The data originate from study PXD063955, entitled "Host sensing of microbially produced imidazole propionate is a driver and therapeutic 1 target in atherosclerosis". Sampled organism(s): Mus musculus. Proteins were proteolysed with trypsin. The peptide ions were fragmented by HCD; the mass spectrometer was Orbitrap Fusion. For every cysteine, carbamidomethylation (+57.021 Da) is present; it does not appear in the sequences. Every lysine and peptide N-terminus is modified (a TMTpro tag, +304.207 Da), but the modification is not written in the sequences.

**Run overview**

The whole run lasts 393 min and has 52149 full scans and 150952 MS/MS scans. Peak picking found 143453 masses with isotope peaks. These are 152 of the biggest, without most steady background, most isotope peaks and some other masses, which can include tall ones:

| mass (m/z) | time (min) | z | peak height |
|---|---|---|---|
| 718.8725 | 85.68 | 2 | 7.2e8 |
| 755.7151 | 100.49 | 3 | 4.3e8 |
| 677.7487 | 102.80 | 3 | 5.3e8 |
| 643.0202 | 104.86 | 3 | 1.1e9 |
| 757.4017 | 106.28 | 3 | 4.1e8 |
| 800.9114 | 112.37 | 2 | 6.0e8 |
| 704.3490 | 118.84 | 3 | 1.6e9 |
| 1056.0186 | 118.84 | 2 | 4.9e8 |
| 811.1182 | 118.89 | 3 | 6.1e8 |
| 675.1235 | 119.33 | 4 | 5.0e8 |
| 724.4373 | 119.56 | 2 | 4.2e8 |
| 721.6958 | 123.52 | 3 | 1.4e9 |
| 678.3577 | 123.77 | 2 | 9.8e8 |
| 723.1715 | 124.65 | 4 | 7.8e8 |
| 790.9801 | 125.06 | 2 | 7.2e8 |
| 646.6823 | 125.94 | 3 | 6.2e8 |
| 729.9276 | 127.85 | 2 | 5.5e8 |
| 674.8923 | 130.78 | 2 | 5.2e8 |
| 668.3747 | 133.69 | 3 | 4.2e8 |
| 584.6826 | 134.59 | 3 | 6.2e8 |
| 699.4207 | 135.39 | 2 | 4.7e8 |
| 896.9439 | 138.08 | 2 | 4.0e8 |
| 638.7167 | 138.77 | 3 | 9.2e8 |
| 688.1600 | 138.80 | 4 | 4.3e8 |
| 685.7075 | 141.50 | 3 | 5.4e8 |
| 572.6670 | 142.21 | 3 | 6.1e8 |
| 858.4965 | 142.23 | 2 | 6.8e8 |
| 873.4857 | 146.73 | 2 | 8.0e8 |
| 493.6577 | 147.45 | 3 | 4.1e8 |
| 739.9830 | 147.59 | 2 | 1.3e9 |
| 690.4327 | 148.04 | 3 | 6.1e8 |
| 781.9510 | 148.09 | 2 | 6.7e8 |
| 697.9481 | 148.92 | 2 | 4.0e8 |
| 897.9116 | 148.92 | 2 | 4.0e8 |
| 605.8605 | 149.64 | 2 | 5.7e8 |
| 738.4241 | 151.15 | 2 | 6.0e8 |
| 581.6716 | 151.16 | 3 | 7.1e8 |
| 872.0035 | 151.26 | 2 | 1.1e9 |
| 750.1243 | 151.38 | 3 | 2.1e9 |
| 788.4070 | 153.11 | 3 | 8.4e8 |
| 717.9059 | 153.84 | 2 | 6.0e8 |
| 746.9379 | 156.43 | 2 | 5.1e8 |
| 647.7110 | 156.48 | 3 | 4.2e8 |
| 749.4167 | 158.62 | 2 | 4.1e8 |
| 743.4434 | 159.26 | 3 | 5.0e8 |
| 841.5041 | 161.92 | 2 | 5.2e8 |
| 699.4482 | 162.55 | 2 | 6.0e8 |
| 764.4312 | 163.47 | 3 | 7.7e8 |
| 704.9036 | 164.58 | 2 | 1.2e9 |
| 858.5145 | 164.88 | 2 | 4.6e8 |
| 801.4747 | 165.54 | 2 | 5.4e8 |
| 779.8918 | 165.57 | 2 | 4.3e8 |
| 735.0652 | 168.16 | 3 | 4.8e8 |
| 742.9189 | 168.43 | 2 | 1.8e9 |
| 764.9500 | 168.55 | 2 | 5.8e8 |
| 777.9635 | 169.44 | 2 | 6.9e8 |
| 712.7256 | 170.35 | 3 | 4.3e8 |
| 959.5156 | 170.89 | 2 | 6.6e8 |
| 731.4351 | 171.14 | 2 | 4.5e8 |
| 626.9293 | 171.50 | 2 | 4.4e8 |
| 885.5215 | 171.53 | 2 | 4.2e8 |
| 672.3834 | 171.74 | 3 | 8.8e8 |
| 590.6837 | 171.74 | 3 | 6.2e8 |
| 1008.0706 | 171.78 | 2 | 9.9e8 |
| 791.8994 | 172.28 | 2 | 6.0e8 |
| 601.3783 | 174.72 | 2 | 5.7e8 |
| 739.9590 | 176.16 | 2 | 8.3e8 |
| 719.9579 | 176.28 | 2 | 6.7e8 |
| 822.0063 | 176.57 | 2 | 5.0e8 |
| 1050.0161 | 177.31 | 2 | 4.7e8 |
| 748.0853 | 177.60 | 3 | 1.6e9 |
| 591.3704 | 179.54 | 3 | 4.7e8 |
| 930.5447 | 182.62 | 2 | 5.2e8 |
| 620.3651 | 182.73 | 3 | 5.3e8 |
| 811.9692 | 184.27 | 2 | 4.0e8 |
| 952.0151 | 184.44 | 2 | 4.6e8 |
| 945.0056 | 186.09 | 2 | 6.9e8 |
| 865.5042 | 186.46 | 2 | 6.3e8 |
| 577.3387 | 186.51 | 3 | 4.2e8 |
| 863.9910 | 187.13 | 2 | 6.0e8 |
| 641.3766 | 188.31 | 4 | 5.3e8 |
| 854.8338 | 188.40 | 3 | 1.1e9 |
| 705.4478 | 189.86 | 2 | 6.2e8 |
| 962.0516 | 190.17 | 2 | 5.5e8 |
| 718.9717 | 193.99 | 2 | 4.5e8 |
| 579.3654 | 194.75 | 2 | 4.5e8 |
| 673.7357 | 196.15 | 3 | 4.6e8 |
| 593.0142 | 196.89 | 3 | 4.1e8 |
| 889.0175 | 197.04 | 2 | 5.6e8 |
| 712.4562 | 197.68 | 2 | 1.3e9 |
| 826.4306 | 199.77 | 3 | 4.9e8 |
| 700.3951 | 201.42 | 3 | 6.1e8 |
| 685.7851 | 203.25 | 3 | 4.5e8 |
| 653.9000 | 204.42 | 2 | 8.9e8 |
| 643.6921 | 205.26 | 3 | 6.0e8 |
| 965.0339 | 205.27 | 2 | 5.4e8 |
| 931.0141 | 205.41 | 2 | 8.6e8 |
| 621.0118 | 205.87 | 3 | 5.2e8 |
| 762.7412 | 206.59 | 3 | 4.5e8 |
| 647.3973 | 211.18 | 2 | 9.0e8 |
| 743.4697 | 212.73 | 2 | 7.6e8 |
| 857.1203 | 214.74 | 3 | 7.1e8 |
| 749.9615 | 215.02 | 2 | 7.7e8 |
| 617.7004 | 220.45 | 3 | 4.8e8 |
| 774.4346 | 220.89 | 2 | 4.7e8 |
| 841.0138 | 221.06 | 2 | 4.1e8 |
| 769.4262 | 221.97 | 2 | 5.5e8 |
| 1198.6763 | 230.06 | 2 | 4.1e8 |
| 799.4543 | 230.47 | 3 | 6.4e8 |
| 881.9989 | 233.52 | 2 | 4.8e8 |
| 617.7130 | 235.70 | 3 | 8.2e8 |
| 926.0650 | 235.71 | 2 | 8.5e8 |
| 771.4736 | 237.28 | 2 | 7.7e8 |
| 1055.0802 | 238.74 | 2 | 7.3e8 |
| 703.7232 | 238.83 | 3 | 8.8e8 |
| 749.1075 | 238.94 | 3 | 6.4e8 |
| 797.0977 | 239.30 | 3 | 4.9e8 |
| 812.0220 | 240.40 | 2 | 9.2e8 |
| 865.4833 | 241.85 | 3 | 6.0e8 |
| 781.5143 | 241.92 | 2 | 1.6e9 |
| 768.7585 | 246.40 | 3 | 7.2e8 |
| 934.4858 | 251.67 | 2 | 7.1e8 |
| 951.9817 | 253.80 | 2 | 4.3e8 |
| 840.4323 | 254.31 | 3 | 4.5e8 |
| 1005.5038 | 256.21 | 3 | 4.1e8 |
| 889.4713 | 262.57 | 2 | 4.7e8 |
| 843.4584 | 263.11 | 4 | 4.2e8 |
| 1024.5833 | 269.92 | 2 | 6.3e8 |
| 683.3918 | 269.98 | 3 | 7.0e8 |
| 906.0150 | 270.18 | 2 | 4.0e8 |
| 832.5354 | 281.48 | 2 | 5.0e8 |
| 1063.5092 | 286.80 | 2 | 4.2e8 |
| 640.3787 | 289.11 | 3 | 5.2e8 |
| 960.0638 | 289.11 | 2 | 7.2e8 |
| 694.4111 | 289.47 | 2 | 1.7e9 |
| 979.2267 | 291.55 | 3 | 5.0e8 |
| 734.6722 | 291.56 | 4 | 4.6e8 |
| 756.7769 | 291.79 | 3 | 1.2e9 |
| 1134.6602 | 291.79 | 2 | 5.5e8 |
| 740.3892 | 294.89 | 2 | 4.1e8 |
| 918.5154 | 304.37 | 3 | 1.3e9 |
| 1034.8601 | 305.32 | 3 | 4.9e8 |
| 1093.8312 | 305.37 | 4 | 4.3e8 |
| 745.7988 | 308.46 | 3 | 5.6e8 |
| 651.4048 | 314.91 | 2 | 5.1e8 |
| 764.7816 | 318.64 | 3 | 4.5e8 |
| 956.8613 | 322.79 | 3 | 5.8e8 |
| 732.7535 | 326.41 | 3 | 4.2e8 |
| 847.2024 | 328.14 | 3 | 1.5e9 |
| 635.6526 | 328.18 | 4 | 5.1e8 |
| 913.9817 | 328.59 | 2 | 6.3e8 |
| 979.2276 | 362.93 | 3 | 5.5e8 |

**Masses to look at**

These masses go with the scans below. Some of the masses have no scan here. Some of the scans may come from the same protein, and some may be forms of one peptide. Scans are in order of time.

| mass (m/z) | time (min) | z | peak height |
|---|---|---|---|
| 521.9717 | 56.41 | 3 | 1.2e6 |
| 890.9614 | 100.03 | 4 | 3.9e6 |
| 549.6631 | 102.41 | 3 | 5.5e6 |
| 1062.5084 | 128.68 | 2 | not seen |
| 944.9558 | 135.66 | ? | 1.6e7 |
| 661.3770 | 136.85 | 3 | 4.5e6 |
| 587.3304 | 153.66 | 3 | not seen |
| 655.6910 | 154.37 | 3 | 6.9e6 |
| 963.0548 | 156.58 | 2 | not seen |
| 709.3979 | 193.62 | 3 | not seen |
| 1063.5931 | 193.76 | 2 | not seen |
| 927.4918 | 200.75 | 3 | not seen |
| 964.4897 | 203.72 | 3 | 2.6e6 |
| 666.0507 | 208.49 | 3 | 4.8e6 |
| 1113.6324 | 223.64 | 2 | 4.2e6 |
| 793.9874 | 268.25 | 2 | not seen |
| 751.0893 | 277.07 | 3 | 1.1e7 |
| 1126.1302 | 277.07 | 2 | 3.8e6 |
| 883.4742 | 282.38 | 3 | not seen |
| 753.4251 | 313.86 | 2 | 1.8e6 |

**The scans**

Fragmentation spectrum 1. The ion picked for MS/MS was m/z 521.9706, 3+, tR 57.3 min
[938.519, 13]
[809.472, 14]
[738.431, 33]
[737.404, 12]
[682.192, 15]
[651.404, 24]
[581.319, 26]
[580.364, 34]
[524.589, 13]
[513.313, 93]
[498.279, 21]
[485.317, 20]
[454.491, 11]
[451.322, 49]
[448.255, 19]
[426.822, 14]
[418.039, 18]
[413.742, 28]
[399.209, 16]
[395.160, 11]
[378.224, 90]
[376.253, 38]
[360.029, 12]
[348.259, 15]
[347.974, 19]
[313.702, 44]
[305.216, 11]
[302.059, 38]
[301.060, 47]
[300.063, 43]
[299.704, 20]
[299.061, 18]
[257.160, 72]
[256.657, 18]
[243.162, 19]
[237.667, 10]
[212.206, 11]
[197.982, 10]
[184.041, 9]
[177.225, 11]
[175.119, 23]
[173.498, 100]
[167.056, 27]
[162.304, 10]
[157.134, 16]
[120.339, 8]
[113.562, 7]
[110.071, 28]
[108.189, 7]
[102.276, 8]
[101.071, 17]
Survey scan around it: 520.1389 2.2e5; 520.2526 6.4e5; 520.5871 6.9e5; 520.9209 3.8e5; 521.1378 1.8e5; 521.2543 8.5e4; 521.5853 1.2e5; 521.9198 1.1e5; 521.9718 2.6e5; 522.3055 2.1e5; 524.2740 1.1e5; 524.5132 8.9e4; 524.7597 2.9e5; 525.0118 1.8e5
Proposed peptide: AHLEASAEK (confidence 99%)
Source protein: Utrophin (Utrn, E9Q6R7)
Identified fragments: 110.071 = imm. H | 257.160 = b2^2+ | 305.216 = cleaved tag | 313.702 = b3^2+ | 348.259 = a1 | 376.253 = b1 | 378.224 = b4^2+ | 413.742 = b5^2+ | 448.255 = b6-H2O^2+ | 451.322 = y1 | 485.317 = a2 | 513.313 = b2 | 580.364 = y2 | 651.404 = y3 | 738.431 = y4 | 809.472 = y5 | 938.519 = y6

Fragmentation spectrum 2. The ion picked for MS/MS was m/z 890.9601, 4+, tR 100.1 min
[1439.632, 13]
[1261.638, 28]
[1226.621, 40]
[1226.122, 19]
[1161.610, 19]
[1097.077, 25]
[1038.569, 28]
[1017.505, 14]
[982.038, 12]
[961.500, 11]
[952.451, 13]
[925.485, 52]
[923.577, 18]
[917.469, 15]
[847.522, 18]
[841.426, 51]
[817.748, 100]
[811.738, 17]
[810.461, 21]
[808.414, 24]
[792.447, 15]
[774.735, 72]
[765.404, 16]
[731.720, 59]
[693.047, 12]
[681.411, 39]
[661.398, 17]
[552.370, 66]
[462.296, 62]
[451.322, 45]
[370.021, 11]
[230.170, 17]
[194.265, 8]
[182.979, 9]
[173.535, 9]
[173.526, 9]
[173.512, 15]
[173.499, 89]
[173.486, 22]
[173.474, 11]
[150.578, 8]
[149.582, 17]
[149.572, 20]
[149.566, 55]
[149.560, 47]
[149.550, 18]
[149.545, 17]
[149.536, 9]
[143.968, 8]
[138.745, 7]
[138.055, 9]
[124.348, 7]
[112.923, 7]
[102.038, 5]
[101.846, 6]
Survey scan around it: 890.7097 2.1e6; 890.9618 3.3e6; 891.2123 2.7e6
Proposed peptide: no reliable match

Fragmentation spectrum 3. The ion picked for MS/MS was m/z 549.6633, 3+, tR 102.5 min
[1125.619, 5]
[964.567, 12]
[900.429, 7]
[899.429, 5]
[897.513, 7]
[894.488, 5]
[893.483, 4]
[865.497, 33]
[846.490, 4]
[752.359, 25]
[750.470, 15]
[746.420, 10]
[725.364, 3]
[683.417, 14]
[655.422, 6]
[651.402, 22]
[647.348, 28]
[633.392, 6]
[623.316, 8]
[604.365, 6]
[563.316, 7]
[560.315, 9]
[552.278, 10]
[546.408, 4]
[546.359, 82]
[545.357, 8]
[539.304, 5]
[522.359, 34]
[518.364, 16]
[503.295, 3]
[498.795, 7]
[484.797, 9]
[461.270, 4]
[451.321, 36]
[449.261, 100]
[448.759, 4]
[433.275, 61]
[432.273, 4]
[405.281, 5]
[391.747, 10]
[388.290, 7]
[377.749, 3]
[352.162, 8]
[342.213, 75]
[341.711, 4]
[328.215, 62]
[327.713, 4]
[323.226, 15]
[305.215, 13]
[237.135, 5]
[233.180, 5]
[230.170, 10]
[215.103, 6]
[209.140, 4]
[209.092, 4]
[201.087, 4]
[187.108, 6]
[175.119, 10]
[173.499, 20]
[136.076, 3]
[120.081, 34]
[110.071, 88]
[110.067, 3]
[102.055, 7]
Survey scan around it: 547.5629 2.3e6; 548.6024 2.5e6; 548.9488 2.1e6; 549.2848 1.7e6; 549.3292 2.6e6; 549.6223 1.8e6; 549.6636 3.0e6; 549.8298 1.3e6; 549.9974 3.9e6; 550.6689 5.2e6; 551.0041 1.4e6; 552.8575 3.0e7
Proposed peptide: QIHVDVEAK (confidence 99%)
Source protein: Utrophin (Utrn, E9Q6R7)
Identified fragments: 102.055 = imm. E | 110.071 = imm. H | 187.108 = internal-VD-CO | 201.087 = internal-EA | 209.140 = internal-HV-CO | 215.103 = internal-VD | 237.135 = internal-HV | 305.215 = cleaved tag | 342.213 = b3^2+ | 352.162 = internal-HVD | 391.747 = b4^2+ | 405.281 = a1 | 433.275 = b1 | 449.261 = b5^2+ | 451.321 = y1 | 498.795 = b6^2+ | 518.364 = a2 | 522.359 = y2 | 546.359 = b2 | 563.316 = b7^2+ | 633.392 = y3-H2O | 651.402 = y3 | 655.422 = a3 | 683.417 = b3 | 750.470 = y4 | 865.497 = y5 | 897.513 = b5 | 964.567 = y6 | 1125.619 = b7

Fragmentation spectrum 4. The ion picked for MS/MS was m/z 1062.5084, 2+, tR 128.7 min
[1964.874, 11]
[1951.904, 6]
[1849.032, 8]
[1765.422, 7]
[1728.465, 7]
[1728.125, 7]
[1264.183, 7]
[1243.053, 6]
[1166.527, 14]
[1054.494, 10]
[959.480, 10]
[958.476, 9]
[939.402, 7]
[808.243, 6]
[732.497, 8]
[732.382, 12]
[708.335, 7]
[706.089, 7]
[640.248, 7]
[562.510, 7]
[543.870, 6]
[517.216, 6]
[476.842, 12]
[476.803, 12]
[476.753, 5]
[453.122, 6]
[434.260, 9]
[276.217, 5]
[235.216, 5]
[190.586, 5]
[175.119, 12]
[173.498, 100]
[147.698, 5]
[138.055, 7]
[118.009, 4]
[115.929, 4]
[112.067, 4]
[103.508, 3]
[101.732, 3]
Proposed peptide: ECNACLNPEGNLCIR (confidence 90%)
Source protein: All-trans-retinol dehydrogenase [NAD(+)] ADH7 (Adh7, Q64437)
Identified fragments: 175.119 = y1 | 434.260 = b1 | 708.335 = b3 | 732.382 = y6 | 939.402 = b5 | 958.476 = y8 | 959.480 = y8 13C | 1054.494 = y9-H2O | 1166.527 = b7

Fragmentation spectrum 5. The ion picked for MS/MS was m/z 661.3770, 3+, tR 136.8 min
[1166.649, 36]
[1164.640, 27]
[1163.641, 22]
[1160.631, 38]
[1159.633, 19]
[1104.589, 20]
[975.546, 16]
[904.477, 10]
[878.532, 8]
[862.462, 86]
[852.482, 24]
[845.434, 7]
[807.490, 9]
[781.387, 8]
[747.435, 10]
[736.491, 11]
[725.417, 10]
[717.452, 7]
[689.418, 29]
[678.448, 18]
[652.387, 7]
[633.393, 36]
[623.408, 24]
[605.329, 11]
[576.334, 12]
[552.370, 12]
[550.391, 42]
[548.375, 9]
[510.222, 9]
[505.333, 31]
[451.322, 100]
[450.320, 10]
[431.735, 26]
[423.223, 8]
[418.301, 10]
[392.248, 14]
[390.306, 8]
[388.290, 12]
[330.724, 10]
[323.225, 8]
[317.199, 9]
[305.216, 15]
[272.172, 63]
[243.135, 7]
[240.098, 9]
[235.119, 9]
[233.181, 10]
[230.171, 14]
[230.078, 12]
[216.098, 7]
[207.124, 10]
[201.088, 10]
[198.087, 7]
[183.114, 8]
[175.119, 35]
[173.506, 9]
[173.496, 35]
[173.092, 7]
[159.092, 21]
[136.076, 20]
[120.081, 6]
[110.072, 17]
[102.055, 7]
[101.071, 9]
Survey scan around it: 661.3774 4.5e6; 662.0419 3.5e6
Proposed peptide: SLQNDLEAEQVK (confidence 99%)
Source protein: Utrophin (Utrn, E9Q6R7)
Identified fragments: 101.071 = imm. Q | 102.055 = imm. E | 305.216 = cleaved tag | 392.248 = b1 | 451.322 = y1 | 505.333 = b2 | 550.391 = y2 | 633.393 = b3 | 678.448 = y3 | 747.435 = b4 | 807.490 = y4 | 845.434 = b5-NH3 | 862.462 = b5 | 878.532 = y5 | 975.546 = b6 | 1104.589 = b7

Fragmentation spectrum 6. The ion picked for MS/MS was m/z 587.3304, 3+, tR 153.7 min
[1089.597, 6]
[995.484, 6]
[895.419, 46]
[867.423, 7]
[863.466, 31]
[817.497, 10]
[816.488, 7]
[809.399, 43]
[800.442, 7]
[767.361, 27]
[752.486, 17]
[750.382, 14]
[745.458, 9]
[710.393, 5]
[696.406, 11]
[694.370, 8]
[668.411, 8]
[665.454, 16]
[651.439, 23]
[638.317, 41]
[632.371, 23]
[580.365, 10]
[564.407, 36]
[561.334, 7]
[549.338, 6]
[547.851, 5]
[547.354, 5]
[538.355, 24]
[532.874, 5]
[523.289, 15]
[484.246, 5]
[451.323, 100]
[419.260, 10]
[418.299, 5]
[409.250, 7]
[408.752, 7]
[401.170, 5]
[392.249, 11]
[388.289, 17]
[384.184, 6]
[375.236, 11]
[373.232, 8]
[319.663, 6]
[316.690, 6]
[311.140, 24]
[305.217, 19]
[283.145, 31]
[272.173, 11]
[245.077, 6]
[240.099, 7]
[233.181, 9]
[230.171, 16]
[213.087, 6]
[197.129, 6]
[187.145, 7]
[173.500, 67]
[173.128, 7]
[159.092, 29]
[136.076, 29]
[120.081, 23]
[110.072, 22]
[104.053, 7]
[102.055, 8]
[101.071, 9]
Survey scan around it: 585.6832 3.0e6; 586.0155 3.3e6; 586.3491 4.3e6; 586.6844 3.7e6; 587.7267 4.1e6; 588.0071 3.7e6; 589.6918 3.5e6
Proposed peptide: SMDEQLTSLK (confidence 99%)
Source protein: Utrophin (Utrn, E9Q6R7)
Identified fragments: 101.071 = imm. Q | 102.055 = imm. E | 104.053 = imm. M | 305.217 = cleaved tag | 392.249 = b1 | 451.323 = y1 | 523.289 = b2 | 564.407 = y2 | 638.317 = b3 | 651.439 = y3 | 752.486 = y4 | 767.361 = b4 | 867.423 = a5 | 895.419 = b5

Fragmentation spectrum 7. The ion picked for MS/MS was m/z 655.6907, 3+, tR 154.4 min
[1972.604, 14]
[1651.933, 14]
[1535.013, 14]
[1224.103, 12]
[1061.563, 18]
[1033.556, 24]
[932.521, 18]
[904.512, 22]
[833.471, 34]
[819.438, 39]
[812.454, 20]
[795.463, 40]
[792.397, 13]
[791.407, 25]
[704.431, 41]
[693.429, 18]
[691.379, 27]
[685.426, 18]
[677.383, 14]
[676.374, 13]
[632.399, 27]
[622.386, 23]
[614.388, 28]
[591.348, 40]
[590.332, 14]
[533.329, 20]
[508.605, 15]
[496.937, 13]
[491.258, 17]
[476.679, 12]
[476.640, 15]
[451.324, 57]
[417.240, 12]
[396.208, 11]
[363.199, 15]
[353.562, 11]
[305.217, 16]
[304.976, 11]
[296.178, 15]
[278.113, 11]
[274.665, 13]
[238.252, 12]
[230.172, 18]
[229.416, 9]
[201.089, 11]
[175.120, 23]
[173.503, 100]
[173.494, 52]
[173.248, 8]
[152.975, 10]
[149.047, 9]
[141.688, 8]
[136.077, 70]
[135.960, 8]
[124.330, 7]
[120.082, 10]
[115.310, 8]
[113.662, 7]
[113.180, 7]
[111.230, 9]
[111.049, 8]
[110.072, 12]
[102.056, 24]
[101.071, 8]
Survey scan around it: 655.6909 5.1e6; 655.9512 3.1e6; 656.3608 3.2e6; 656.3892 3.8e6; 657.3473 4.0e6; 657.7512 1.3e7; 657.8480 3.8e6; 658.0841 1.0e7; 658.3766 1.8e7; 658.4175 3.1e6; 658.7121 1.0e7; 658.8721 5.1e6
Proposed peptide: QSALEAELQTVQTSR (confidence 99%)
Source protein: Utrophin (Utrn, E9Q6R7)
Identified fragments: 101.071 = imm. Q | 102.056 = imm. E | 175.120 = y1 | 305.217 = cleaved tag | 363.199 = y3 | 491.258 = y4 | 590.332 = y5 | 591.348 = b3 | 691.379 = y6 | 704.431 = b4 | 819.438 = y7 | 833.471 = b5 | 904.512 = b6 | 932.521 = y8 | 1033.556 = b7 | 1061.563 = y9

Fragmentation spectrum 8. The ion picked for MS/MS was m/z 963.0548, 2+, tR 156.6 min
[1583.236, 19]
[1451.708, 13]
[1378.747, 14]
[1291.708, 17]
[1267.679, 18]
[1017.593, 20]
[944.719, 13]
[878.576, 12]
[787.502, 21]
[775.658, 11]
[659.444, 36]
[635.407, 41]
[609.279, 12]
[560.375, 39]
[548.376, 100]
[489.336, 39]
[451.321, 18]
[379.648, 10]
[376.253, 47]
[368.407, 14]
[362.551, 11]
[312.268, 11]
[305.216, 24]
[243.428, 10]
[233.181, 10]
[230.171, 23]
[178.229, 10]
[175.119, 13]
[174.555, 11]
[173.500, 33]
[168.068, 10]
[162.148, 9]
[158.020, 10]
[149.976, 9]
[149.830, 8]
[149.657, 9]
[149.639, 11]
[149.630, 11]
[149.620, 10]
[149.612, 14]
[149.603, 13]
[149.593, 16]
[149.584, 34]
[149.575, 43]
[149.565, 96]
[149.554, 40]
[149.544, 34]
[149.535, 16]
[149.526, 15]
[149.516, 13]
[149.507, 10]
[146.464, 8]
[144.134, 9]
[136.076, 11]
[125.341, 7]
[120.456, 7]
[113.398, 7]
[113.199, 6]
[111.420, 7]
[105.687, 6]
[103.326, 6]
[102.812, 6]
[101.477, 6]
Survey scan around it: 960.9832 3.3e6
Proposed peptide: ALAVGATECISPK (confidence 99%)
Source protein: All-trans-retinol dehydrogenase [NAD(+)] ADH7 (Adh7, Q64437)
Identified fragments: 305.216 = cleaved tag | 376.253 = b1 | 451.321 = y1 | 489.336 = b2 | 548.376 = y2 | 560.375 = b3 | 635.407 = y3 | 659.444 = b4 | 787.502 = b6 | 1017.593 = b8

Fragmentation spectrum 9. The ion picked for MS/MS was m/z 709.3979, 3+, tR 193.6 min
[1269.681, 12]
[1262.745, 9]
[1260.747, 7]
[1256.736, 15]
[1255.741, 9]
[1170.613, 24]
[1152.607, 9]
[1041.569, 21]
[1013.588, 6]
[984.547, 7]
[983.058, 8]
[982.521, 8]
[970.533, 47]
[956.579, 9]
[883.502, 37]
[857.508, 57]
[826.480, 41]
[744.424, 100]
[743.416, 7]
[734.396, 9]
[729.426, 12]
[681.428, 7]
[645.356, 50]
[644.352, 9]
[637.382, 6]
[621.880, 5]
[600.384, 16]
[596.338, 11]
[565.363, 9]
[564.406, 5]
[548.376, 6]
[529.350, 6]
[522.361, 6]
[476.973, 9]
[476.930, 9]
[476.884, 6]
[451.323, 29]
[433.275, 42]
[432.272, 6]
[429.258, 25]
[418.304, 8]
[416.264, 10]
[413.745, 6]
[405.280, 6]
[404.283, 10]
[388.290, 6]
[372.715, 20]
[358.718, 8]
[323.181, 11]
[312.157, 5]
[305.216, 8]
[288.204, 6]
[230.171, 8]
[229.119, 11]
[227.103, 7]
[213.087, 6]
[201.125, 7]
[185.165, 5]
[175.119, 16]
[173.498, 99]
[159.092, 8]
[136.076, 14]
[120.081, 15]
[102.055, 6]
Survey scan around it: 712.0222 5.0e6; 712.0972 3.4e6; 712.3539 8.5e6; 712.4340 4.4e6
Proposed peptide: QPDVIVEASGPEAIQIR (confidence 99%)
Source protein: Utrophin (Utrn, E9Q6R7)
Identified fragments: 102.055 = imm. E | 175.119 = y1 | 201.125 = internal-VE-CO | 213.087 = internal-PD | 227.103 = internal-PE | 229.119 = internal-VE | 288.204 = y2 | 305.216 = cleaved tag | 312.157 = internal-PDV | 405.280 = a1 | 413.745 = y7^2+ | 416.264 = y3 | 433.275 = b1 | 529.350 = y4 | 600.384 = y5 | 645.356 = b3 | 729.426 = y6 | 744.424 = b4 | 826.480 = y7 | 857.508 = b5 | 883.502 = y8 | 956.579 = b6 | 970.533 = y9 | 1041.569 = y10 | 1152.607 = y11-H2O | 1170.613 = y11 | 1269.681 = y12

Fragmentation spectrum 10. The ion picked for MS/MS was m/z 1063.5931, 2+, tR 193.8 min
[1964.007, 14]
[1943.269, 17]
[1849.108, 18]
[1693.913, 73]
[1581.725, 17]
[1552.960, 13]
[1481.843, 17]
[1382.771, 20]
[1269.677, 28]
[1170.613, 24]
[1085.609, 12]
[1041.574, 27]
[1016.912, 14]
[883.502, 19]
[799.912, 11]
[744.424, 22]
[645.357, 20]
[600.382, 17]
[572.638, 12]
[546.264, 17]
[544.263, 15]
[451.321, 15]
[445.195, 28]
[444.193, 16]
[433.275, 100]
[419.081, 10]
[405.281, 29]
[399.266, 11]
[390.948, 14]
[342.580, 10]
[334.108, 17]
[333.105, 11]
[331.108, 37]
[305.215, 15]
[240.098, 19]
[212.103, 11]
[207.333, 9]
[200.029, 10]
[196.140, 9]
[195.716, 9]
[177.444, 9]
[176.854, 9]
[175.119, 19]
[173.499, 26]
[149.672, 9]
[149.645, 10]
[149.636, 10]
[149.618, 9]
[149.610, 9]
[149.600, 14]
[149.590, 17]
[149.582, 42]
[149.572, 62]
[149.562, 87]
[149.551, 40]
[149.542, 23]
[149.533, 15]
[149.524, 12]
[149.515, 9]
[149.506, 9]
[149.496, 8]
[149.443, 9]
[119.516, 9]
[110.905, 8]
Same neutral mass as scan 9, in a different charge state and at about the same time. The peaks in common include that scan's b3, b4, y1, y5, y8, y10, y11 and y12.
Proposed peptide: QPDVIVEASGPEAIQIR (confidence 99%)
Source protein: Utrophin (Utrn, E9Q6R7)
Identified fragments: 175.119 = y1 | 305.215 = cleaved tag | 405.281 = a1 | 433.275 = b1 | 600.382 = y5 | 645.357 = b3 | 744.424 = b4 | 883.502 = y8 | 1041.574 = y10 | 1085.609 = b7 | 1170.613 = y11 | 1269.677 = y12 | 1382.771 = y13 | 1481.843 = y14 | 1693.913 = y16

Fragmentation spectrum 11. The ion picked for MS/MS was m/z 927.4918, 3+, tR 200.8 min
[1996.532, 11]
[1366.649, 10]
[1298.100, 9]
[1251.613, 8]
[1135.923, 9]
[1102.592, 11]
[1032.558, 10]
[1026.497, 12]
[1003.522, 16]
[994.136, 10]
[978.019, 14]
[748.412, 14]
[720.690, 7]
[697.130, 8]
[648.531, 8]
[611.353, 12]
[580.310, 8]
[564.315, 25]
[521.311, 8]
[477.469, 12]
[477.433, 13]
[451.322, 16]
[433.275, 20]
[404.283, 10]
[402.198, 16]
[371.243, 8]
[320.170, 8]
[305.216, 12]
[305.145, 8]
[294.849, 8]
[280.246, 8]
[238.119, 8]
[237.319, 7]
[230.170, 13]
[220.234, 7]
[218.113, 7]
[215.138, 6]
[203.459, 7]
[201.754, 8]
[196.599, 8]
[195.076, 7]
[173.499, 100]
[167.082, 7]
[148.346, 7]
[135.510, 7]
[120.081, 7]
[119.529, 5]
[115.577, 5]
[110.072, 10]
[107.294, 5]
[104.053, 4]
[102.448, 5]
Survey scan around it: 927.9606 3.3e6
Proposed peptide: QMPIGGDVPALQLQYDHCK picked at isotope +2 (confidence 85%); something unlisted (confidence 15%)
Source protein: Utrophin (Utrn, E9Q6R7)
Identified fragments: 104.053 = imm. M | 110.072 = imm. H | 305.216 = cleaved tag | 433.275 = b1 | 451.322 = y1 | 564.315 = b2 | 611.353 = y2 | 748.412 = y3 | 1003.522 = b7 | 1026.497 = y5 | 1102.592 = b8

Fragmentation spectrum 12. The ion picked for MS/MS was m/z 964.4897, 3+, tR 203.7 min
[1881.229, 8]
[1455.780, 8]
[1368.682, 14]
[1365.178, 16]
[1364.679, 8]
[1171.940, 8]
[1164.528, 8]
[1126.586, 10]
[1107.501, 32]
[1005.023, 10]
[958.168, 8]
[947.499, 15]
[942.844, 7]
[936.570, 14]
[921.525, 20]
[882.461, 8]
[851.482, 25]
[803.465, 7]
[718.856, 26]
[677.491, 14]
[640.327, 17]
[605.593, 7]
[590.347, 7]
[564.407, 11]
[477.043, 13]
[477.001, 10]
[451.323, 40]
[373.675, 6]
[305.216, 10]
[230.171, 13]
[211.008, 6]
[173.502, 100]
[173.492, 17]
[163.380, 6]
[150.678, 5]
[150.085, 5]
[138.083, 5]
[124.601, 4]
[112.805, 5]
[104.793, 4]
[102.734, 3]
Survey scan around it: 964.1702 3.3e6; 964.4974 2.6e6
Proposed peptide: YGDLEARPDDGQNEFSDIIK picked at isotope +1 (confidence 35%); YGDLEARPDDGQN(+0.98)EFSDIIK (confidence 35%); YGDLEARPDDGQ(+0.98)NEFSDIIK (confidence 20%); something unlisted (confidence 10%)
Source protein: Utrophin (Utrn, E9Q6R7)
Identified fragments for the leading candidate: 305.216 = cleaved tag | 451.323 = y1 | 564.407 = y2 | 640.327 = b3 | 677.491 = y3 | 718.856 = b10^2+ | 882.461 = b5 | 958.168 = p-H2O^3+ | 1005.023 = y15^2+ | 1107.501 = b17^2+

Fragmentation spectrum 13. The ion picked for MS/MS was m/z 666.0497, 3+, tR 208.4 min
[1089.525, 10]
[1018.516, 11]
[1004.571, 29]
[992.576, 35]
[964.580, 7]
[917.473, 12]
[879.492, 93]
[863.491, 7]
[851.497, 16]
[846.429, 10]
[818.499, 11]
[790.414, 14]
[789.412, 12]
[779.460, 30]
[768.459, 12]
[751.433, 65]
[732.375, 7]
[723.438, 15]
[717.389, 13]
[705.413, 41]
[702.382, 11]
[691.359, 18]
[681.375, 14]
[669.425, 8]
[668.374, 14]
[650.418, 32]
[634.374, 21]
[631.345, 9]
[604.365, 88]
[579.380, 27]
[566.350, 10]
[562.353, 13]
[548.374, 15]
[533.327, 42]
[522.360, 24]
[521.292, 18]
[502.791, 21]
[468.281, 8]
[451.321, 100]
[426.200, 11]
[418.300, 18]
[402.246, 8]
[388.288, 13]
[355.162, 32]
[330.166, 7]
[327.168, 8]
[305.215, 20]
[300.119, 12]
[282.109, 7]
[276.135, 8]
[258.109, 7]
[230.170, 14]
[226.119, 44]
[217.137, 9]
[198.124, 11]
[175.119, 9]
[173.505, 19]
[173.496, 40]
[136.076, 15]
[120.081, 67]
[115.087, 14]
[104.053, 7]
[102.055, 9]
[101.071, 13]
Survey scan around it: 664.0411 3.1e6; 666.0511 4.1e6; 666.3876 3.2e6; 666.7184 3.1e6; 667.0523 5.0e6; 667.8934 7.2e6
Proposed peptide: IDAFQLPQEAQK (confidence 99%)
Source protein: Utrophin (Utrn, E9Q6R7)
Identified fragments: 101.071 = imm. Q | 102.055 = imm. E | 120.081 = imm. F | 198.124 = internal-PQ-CO | 226.119 = internal-PQ | 258.109 = internal-QE | 276.135 = internal-FQ | 305.215 = cleaved tag | 355.162 = internal-PQE | 418.300 = b1 | 426.200 = internal-PQEA | 451.321 = y1 | 502.791 = y6^2+ | 533.327 = b2 | 562.353 = y2-NH3 | 579.380 = y2 | 604.365 = b3 | 650.418 = y3 | 723.438 = a4 | 751.433 = b4 | 779.460 = y4 | 851.497 = a5 | 879.492 = b5 | 964.580 = a6 | 992.576 = b6 | 1004.571 = y6

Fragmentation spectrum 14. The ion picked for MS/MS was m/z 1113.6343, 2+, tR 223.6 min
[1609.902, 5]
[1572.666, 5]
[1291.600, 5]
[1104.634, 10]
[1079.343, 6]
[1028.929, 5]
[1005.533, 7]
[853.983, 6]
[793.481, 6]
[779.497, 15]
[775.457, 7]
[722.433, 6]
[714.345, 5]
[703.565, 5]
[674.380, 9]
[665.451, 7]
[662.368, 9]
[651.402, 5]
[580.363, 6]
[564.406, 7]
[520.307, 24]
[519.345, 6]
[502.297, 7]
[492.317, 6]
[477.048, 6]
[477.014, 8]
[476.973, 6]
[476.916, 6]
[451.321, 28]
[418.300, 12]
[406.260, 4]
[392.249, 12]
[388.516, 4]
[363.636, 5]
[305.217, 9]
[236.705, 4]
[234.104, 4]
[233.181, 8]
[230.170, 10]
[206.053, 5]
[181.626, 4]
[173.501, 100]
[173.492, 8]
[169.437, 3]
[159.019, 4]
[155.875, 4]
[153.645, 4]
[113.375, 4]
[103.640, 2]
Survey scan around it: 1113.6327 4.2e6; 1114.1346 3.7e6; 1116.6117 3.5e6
Proposed peptide: SQPGPAYLDTLNTLK (confidence 99%)
Source protein: Utrophin (Utrn, E9Q6R7)
Identified fragments: 305.217 = cleaved tag | 392.249 = b1 | 451.321 = y1 | 492.317 = a2 | 502.297 = b2-H2O | 520.307 = b2 | 564.406 = y2 | 665.451 = y3 | 674.380 = b4 | 779.497 = y4 | 853.983 = y13^2+ | 1005.533 = b7 | 1104.634 = p-H2O^2+ | 1609.902 = y12

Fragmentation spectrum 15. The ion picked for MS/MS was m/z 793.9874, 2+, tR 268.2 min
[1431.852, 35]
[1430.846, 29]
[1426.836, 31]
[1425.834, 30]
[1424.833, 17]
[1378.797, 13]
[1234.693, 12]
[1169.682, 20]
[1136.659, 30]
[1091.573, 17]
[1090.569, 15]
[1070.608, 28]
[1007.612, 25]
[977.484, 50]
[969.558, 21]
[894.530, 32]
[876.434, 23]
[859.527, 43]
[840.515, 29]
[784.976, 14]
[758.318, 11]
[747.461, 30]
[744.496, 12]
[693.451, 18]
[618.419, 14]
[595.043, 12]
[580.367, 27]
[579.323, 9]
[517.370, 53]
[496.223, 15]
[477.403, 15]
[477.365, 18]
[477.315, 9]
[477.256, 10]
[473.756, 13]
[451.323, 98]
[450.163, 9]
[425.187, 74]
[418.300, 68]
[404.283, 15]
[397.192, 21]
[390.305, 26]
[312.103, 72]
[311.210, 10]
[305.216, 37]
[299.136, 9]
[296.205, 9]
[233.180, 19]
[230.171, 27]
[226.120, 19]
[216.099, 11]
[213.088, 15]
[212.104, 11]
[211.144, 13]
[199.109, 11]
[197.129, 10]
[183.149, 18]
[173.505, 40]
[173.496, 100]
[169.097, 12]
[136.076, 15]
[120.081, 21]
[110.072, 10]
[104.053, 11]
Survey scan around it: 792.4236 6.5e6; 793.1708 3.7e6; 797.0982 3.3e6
Proposed peptide: LVTEFLEK (confidence 99%)
Source protein: All-trans-retinol dehydrogenase [NAD(+)] ADH7 (Adh7, Q64437)
Identified fragments: 120.081 = imm. F | 305.216 = cleaved tag | 390.305 = a1 | 418.300 = b1 | 451.323 = y1 | 517.370 = b2 | 580.367 = y2 | 618.419 = b3 | 693.451 = y3 | 747.461 = b4 | 840.515 = y4 | 894.530 = b5 | 969.558 = y5 | 1007.612 = b6 | 1070.608 = y6 | 1136.659 = b7 | 1169.682 = y7

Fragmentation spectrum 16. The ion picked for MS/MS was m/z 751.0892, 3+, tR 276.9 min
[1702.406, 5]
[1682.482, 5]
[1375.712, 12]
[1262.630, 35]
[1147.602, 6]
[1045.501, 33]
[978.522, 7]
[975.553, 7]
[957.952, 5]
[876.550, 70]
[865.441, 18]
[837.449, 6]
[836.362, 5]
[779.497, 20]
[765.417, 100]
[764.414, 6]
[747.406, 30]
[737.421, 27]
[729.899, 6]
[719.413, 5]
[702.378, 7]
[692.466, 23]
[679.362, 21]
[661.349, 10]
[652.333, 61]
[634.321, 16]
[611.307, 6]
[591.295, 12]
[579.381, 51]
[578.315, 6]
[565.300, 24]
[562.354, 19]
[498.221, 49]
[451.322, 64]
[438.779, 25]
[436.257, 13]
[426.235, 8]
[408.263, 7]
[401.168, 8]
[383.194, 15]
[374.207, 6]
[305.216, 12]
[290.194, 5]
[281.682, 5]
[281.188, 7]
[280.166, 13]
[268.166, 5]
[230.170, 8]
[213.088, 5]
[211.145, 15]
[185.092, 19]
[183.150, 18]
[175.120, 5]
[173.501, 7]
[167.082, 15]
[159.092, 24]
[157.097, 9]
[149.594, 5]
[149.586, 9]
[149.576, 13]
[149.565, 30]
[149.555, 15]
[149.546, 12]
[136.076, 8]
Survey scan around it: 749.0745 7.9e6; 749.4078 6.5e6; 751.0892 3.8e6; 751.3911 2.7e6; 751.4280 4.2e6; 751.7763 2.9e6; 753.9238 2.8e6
Proposed peptide: MESLPLGDDLPSLQK (confidence 99%)
Source protein: Utrophin (Utrn, E9Q6R7)
Identified fragments: 157.097 = internal-PS-CO | 167.082 = internal-PS-H2O | 183.150 = internal-LP-CO | 185.092 = internal-PS | 211.145 = internal-LP | 268.166 = internal-PLG | 281.682 = y2-NH3^2+ | 290.194 = y2^2+ | 305.216 = cleaved tag | 383.194 = internal-PLGD | 401.168 = internal-LGDD | 408.263 = a1 | 426.235 = internal-PSLQ | 436.257 = b1 | 438.779 = y5^2+ | 451.322 = y1 | 498.221 = internal-PLGDD | 562.354 = y2-NH3 | 565.300 = b2 | 579.381 = y2 | 611.307 = internal-PLGDDL | 634.321 = b3-H2O | 652.333 = b3 | 692.466 = y3 | 737.421 = a4 | 747.406 = b4-H2O | 765.417 = b4 | 779.497 = y4 | 876.550 = y5 | 975.553 = b6 | 1147.602 = b8 | 1262.630 = b9 | 1375.712 = b10

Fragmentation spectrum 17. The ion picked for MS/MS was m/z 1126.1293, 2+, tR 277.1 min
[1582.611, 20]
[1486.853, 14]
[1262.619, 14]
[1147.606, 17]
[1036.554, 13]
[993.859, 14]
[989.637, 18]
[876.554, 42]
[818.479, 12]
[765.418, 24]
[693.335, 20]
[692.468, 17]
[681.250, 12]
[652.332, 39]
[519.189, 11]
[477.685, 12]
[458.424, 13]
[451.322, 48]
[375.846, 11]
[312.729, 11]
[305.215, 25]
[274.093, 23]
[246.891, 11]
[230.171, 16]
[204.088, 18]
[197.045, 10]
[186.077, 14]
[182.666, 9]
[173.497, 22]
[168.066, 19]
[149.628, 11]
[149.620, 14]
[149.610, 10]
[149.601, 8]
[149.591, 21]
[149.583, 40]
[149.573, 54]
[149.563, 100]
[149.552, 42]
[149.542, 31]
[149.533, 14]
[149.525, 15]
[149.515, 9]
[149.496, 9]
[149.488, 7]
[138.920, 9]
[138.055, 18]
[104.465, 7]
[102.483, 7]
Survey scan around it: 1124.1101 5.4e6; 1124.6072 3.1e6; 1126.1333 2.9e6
The same neutral mass as scan 16, at another charge and at about the same time. The peaks in common include that scan's b3, b4, b8, y1, y3 and y5.
Proposed peptide: MESLPLGDDLPSLQK (confidence 99%)
Source protein: Utrophin (Utrn, E9Q6R7)
Identified fragments: 305.215 = cleaved tag | 451.322 = y1 | 652.332 = b3 | 692.468 = y3 | 765.418 = b4 | 876.554 = y5 | 989.637 = y6 | 1147.606 = b8 | 1486.853 = y11

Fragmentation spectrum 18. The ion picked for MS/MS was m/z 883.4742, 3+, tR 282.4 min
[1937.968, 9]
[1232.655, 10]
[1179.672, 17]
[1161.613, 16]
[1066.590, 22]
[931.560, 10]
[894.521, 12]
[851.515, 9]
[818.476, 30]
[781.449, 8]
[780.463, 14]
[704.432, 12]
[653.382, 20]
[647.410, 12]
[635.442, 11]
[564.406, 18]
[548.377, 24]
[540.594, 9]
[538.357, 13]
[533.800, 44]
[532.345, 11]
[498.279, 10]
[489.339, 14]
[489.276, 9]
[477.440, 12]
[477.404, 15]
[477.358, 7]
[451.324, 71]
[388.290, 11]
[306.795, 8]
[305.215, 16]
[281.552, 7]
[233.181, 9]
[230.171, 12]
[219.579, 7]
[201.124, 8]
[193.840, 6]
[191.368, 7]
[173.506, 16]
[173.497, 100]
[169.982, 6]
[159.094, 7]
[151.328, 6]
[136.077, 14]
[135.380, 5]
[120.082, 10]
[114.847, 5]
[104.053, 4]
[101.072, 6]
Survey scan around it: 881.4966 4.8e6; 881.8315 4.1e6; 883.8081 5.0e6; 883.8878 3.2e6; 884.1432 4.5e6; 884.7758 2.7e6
Proposed peptide: SFLQSQAIMEDSILQSDK (confidence 90%)
Source protein: Guanylate-binding protein 3 (Gbp3, Q61107)
Identified fragments: 101.072 = imm. Q | 104.053 = imm. M | 120.082 = imm. F | 305.215 = cleaved tag | 451.324 = y1 | 653.382 = y3 | 780.463 = b4 | 781.449 = y4 | 894.521 = y5 | 1066.590 = b7 | 1179.672 = b8

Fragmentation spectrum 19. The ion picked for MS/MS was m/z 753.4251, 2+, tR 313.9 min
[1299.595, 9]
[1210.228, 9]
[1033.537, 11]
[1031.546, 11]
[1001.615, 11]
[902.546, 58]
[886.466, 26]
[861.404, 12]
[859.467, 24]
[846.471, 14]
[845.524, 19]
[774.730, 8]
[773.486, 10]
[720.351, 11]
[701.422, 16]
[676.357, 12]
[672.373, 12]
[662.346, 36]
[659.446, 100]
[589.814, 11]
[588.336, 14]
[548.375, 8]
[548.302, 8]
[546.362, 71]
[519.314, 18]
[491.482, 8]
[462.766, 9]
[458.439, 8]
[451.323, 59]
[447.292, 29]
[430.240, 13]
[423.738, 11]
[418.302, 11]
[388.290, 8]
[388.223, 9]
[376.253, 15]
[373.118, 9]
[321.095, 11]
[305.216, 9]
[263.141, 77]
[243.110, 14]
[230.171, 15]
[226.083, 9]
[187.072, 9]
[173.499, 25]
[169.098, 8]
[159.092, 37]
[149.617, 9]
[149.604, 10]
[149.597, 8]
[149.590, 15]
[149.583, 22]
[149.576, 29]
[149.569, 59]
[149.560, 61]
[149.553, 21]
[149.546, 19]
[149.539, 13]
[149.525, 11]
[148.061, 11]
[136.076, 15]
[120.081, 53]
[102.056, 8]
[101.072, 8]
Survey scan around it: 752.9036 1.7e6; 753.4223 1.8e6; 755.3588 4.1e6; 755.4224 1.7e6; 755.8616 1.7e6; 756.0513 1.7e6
Proposed peptide: AAVLWGVNQPF (confidence 99%)
Source protein: All-trans-retinol dehydrogenase [NAD(+)] ADH7 (Adh7, Q64437)
Identified fragments: 101.072 = imm. Q | 120.081 = imm. F | 159.092 = imm. W | 263.141 = y2 | 305.216 = cleaved tag | 376.253 = b1 | 447.292 = b2 | 546.362 = b3 | 659.446 = b4 | 845.524 = b5 | 902.546 = b6 | 1001.615 = b7

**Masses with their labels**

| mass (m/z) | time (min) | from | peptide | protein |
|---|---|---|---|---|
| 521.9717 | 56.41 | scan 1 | AHLEASAEK | Utrn |
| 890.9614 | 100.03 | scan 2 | unknown | - |
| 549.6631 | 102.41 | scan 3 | QIHVDVEAK | Utrn |
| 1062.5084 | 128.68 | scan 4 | ECNACLNPEGNLCIR | Adh7 |
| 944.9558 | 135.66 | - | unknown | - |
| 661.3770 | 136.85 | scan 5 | SLQNDLEAEQVK | Utrn |
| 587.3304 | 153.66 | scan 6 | SMDEQLTSLK | Utrn |
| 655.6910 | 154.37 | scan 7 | QSALEAELQTVQTSR | Utrn |
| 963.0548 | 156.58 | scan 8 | ALAVGATECISPK | Adh7 |
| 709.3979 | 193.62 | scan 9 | QPDVIVEASGPEAIQIR | Utrn |
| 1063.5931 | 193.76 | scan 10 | QPDVIVEASGPEAIQIR | Utrn |
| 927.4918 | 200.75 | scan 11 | QMPIGGDVPALQLQYDHCK picked at isotope +2 | Utrn |
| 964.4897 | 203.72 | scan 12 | YGDLEARPDDGQNEFSDIIK picked at isotope +1 (modification uncertain) | Utrn |
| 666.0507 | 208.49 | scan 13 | IDAFQLPQEAQK | Utrn |
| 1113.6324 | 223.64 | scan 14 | SQPGPAYLDTLNTLK | Utrn |
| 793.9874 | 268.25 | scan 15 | LVTEFLEK | Adh7 |
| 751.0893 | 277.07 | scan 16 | MESLPLGDDLPSLQK | Utrn |
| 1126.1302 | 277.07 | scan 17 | MESLPLGDDLPSLQK | Utrn |
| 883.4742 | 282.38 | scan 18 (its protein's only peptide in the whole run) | SFLQSQAIMEDSILQSDK | Gbp3 (rests on one peptide) |
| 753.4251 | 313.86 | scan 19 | AAVLWGVNQPF | Adh7 |

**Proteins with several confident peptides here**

- Scans 1, 3, 5, 6, 7, 9, 10, 11, 12, 13, 14, 16 and 17: 11 peptides of Utrophin (Utrn, E9Q6R7). These scans cover residues 4-23, 444-458, 465-476, 681-689, 906-920, 1368-1379, 1513-1522, 1931-1947, 2433-2447, 2550-2558 and 2583-2601 of its 3430 residues.
- Scans 4, 8, 15 and 19: 4 peptides of All-trans-retinol dehydrogenase [NAD(+)] ADH7 (Adh7, Q64437). These scans cover residues 12-22, 100-114, 232-244 and 331-338 of its 374 residues.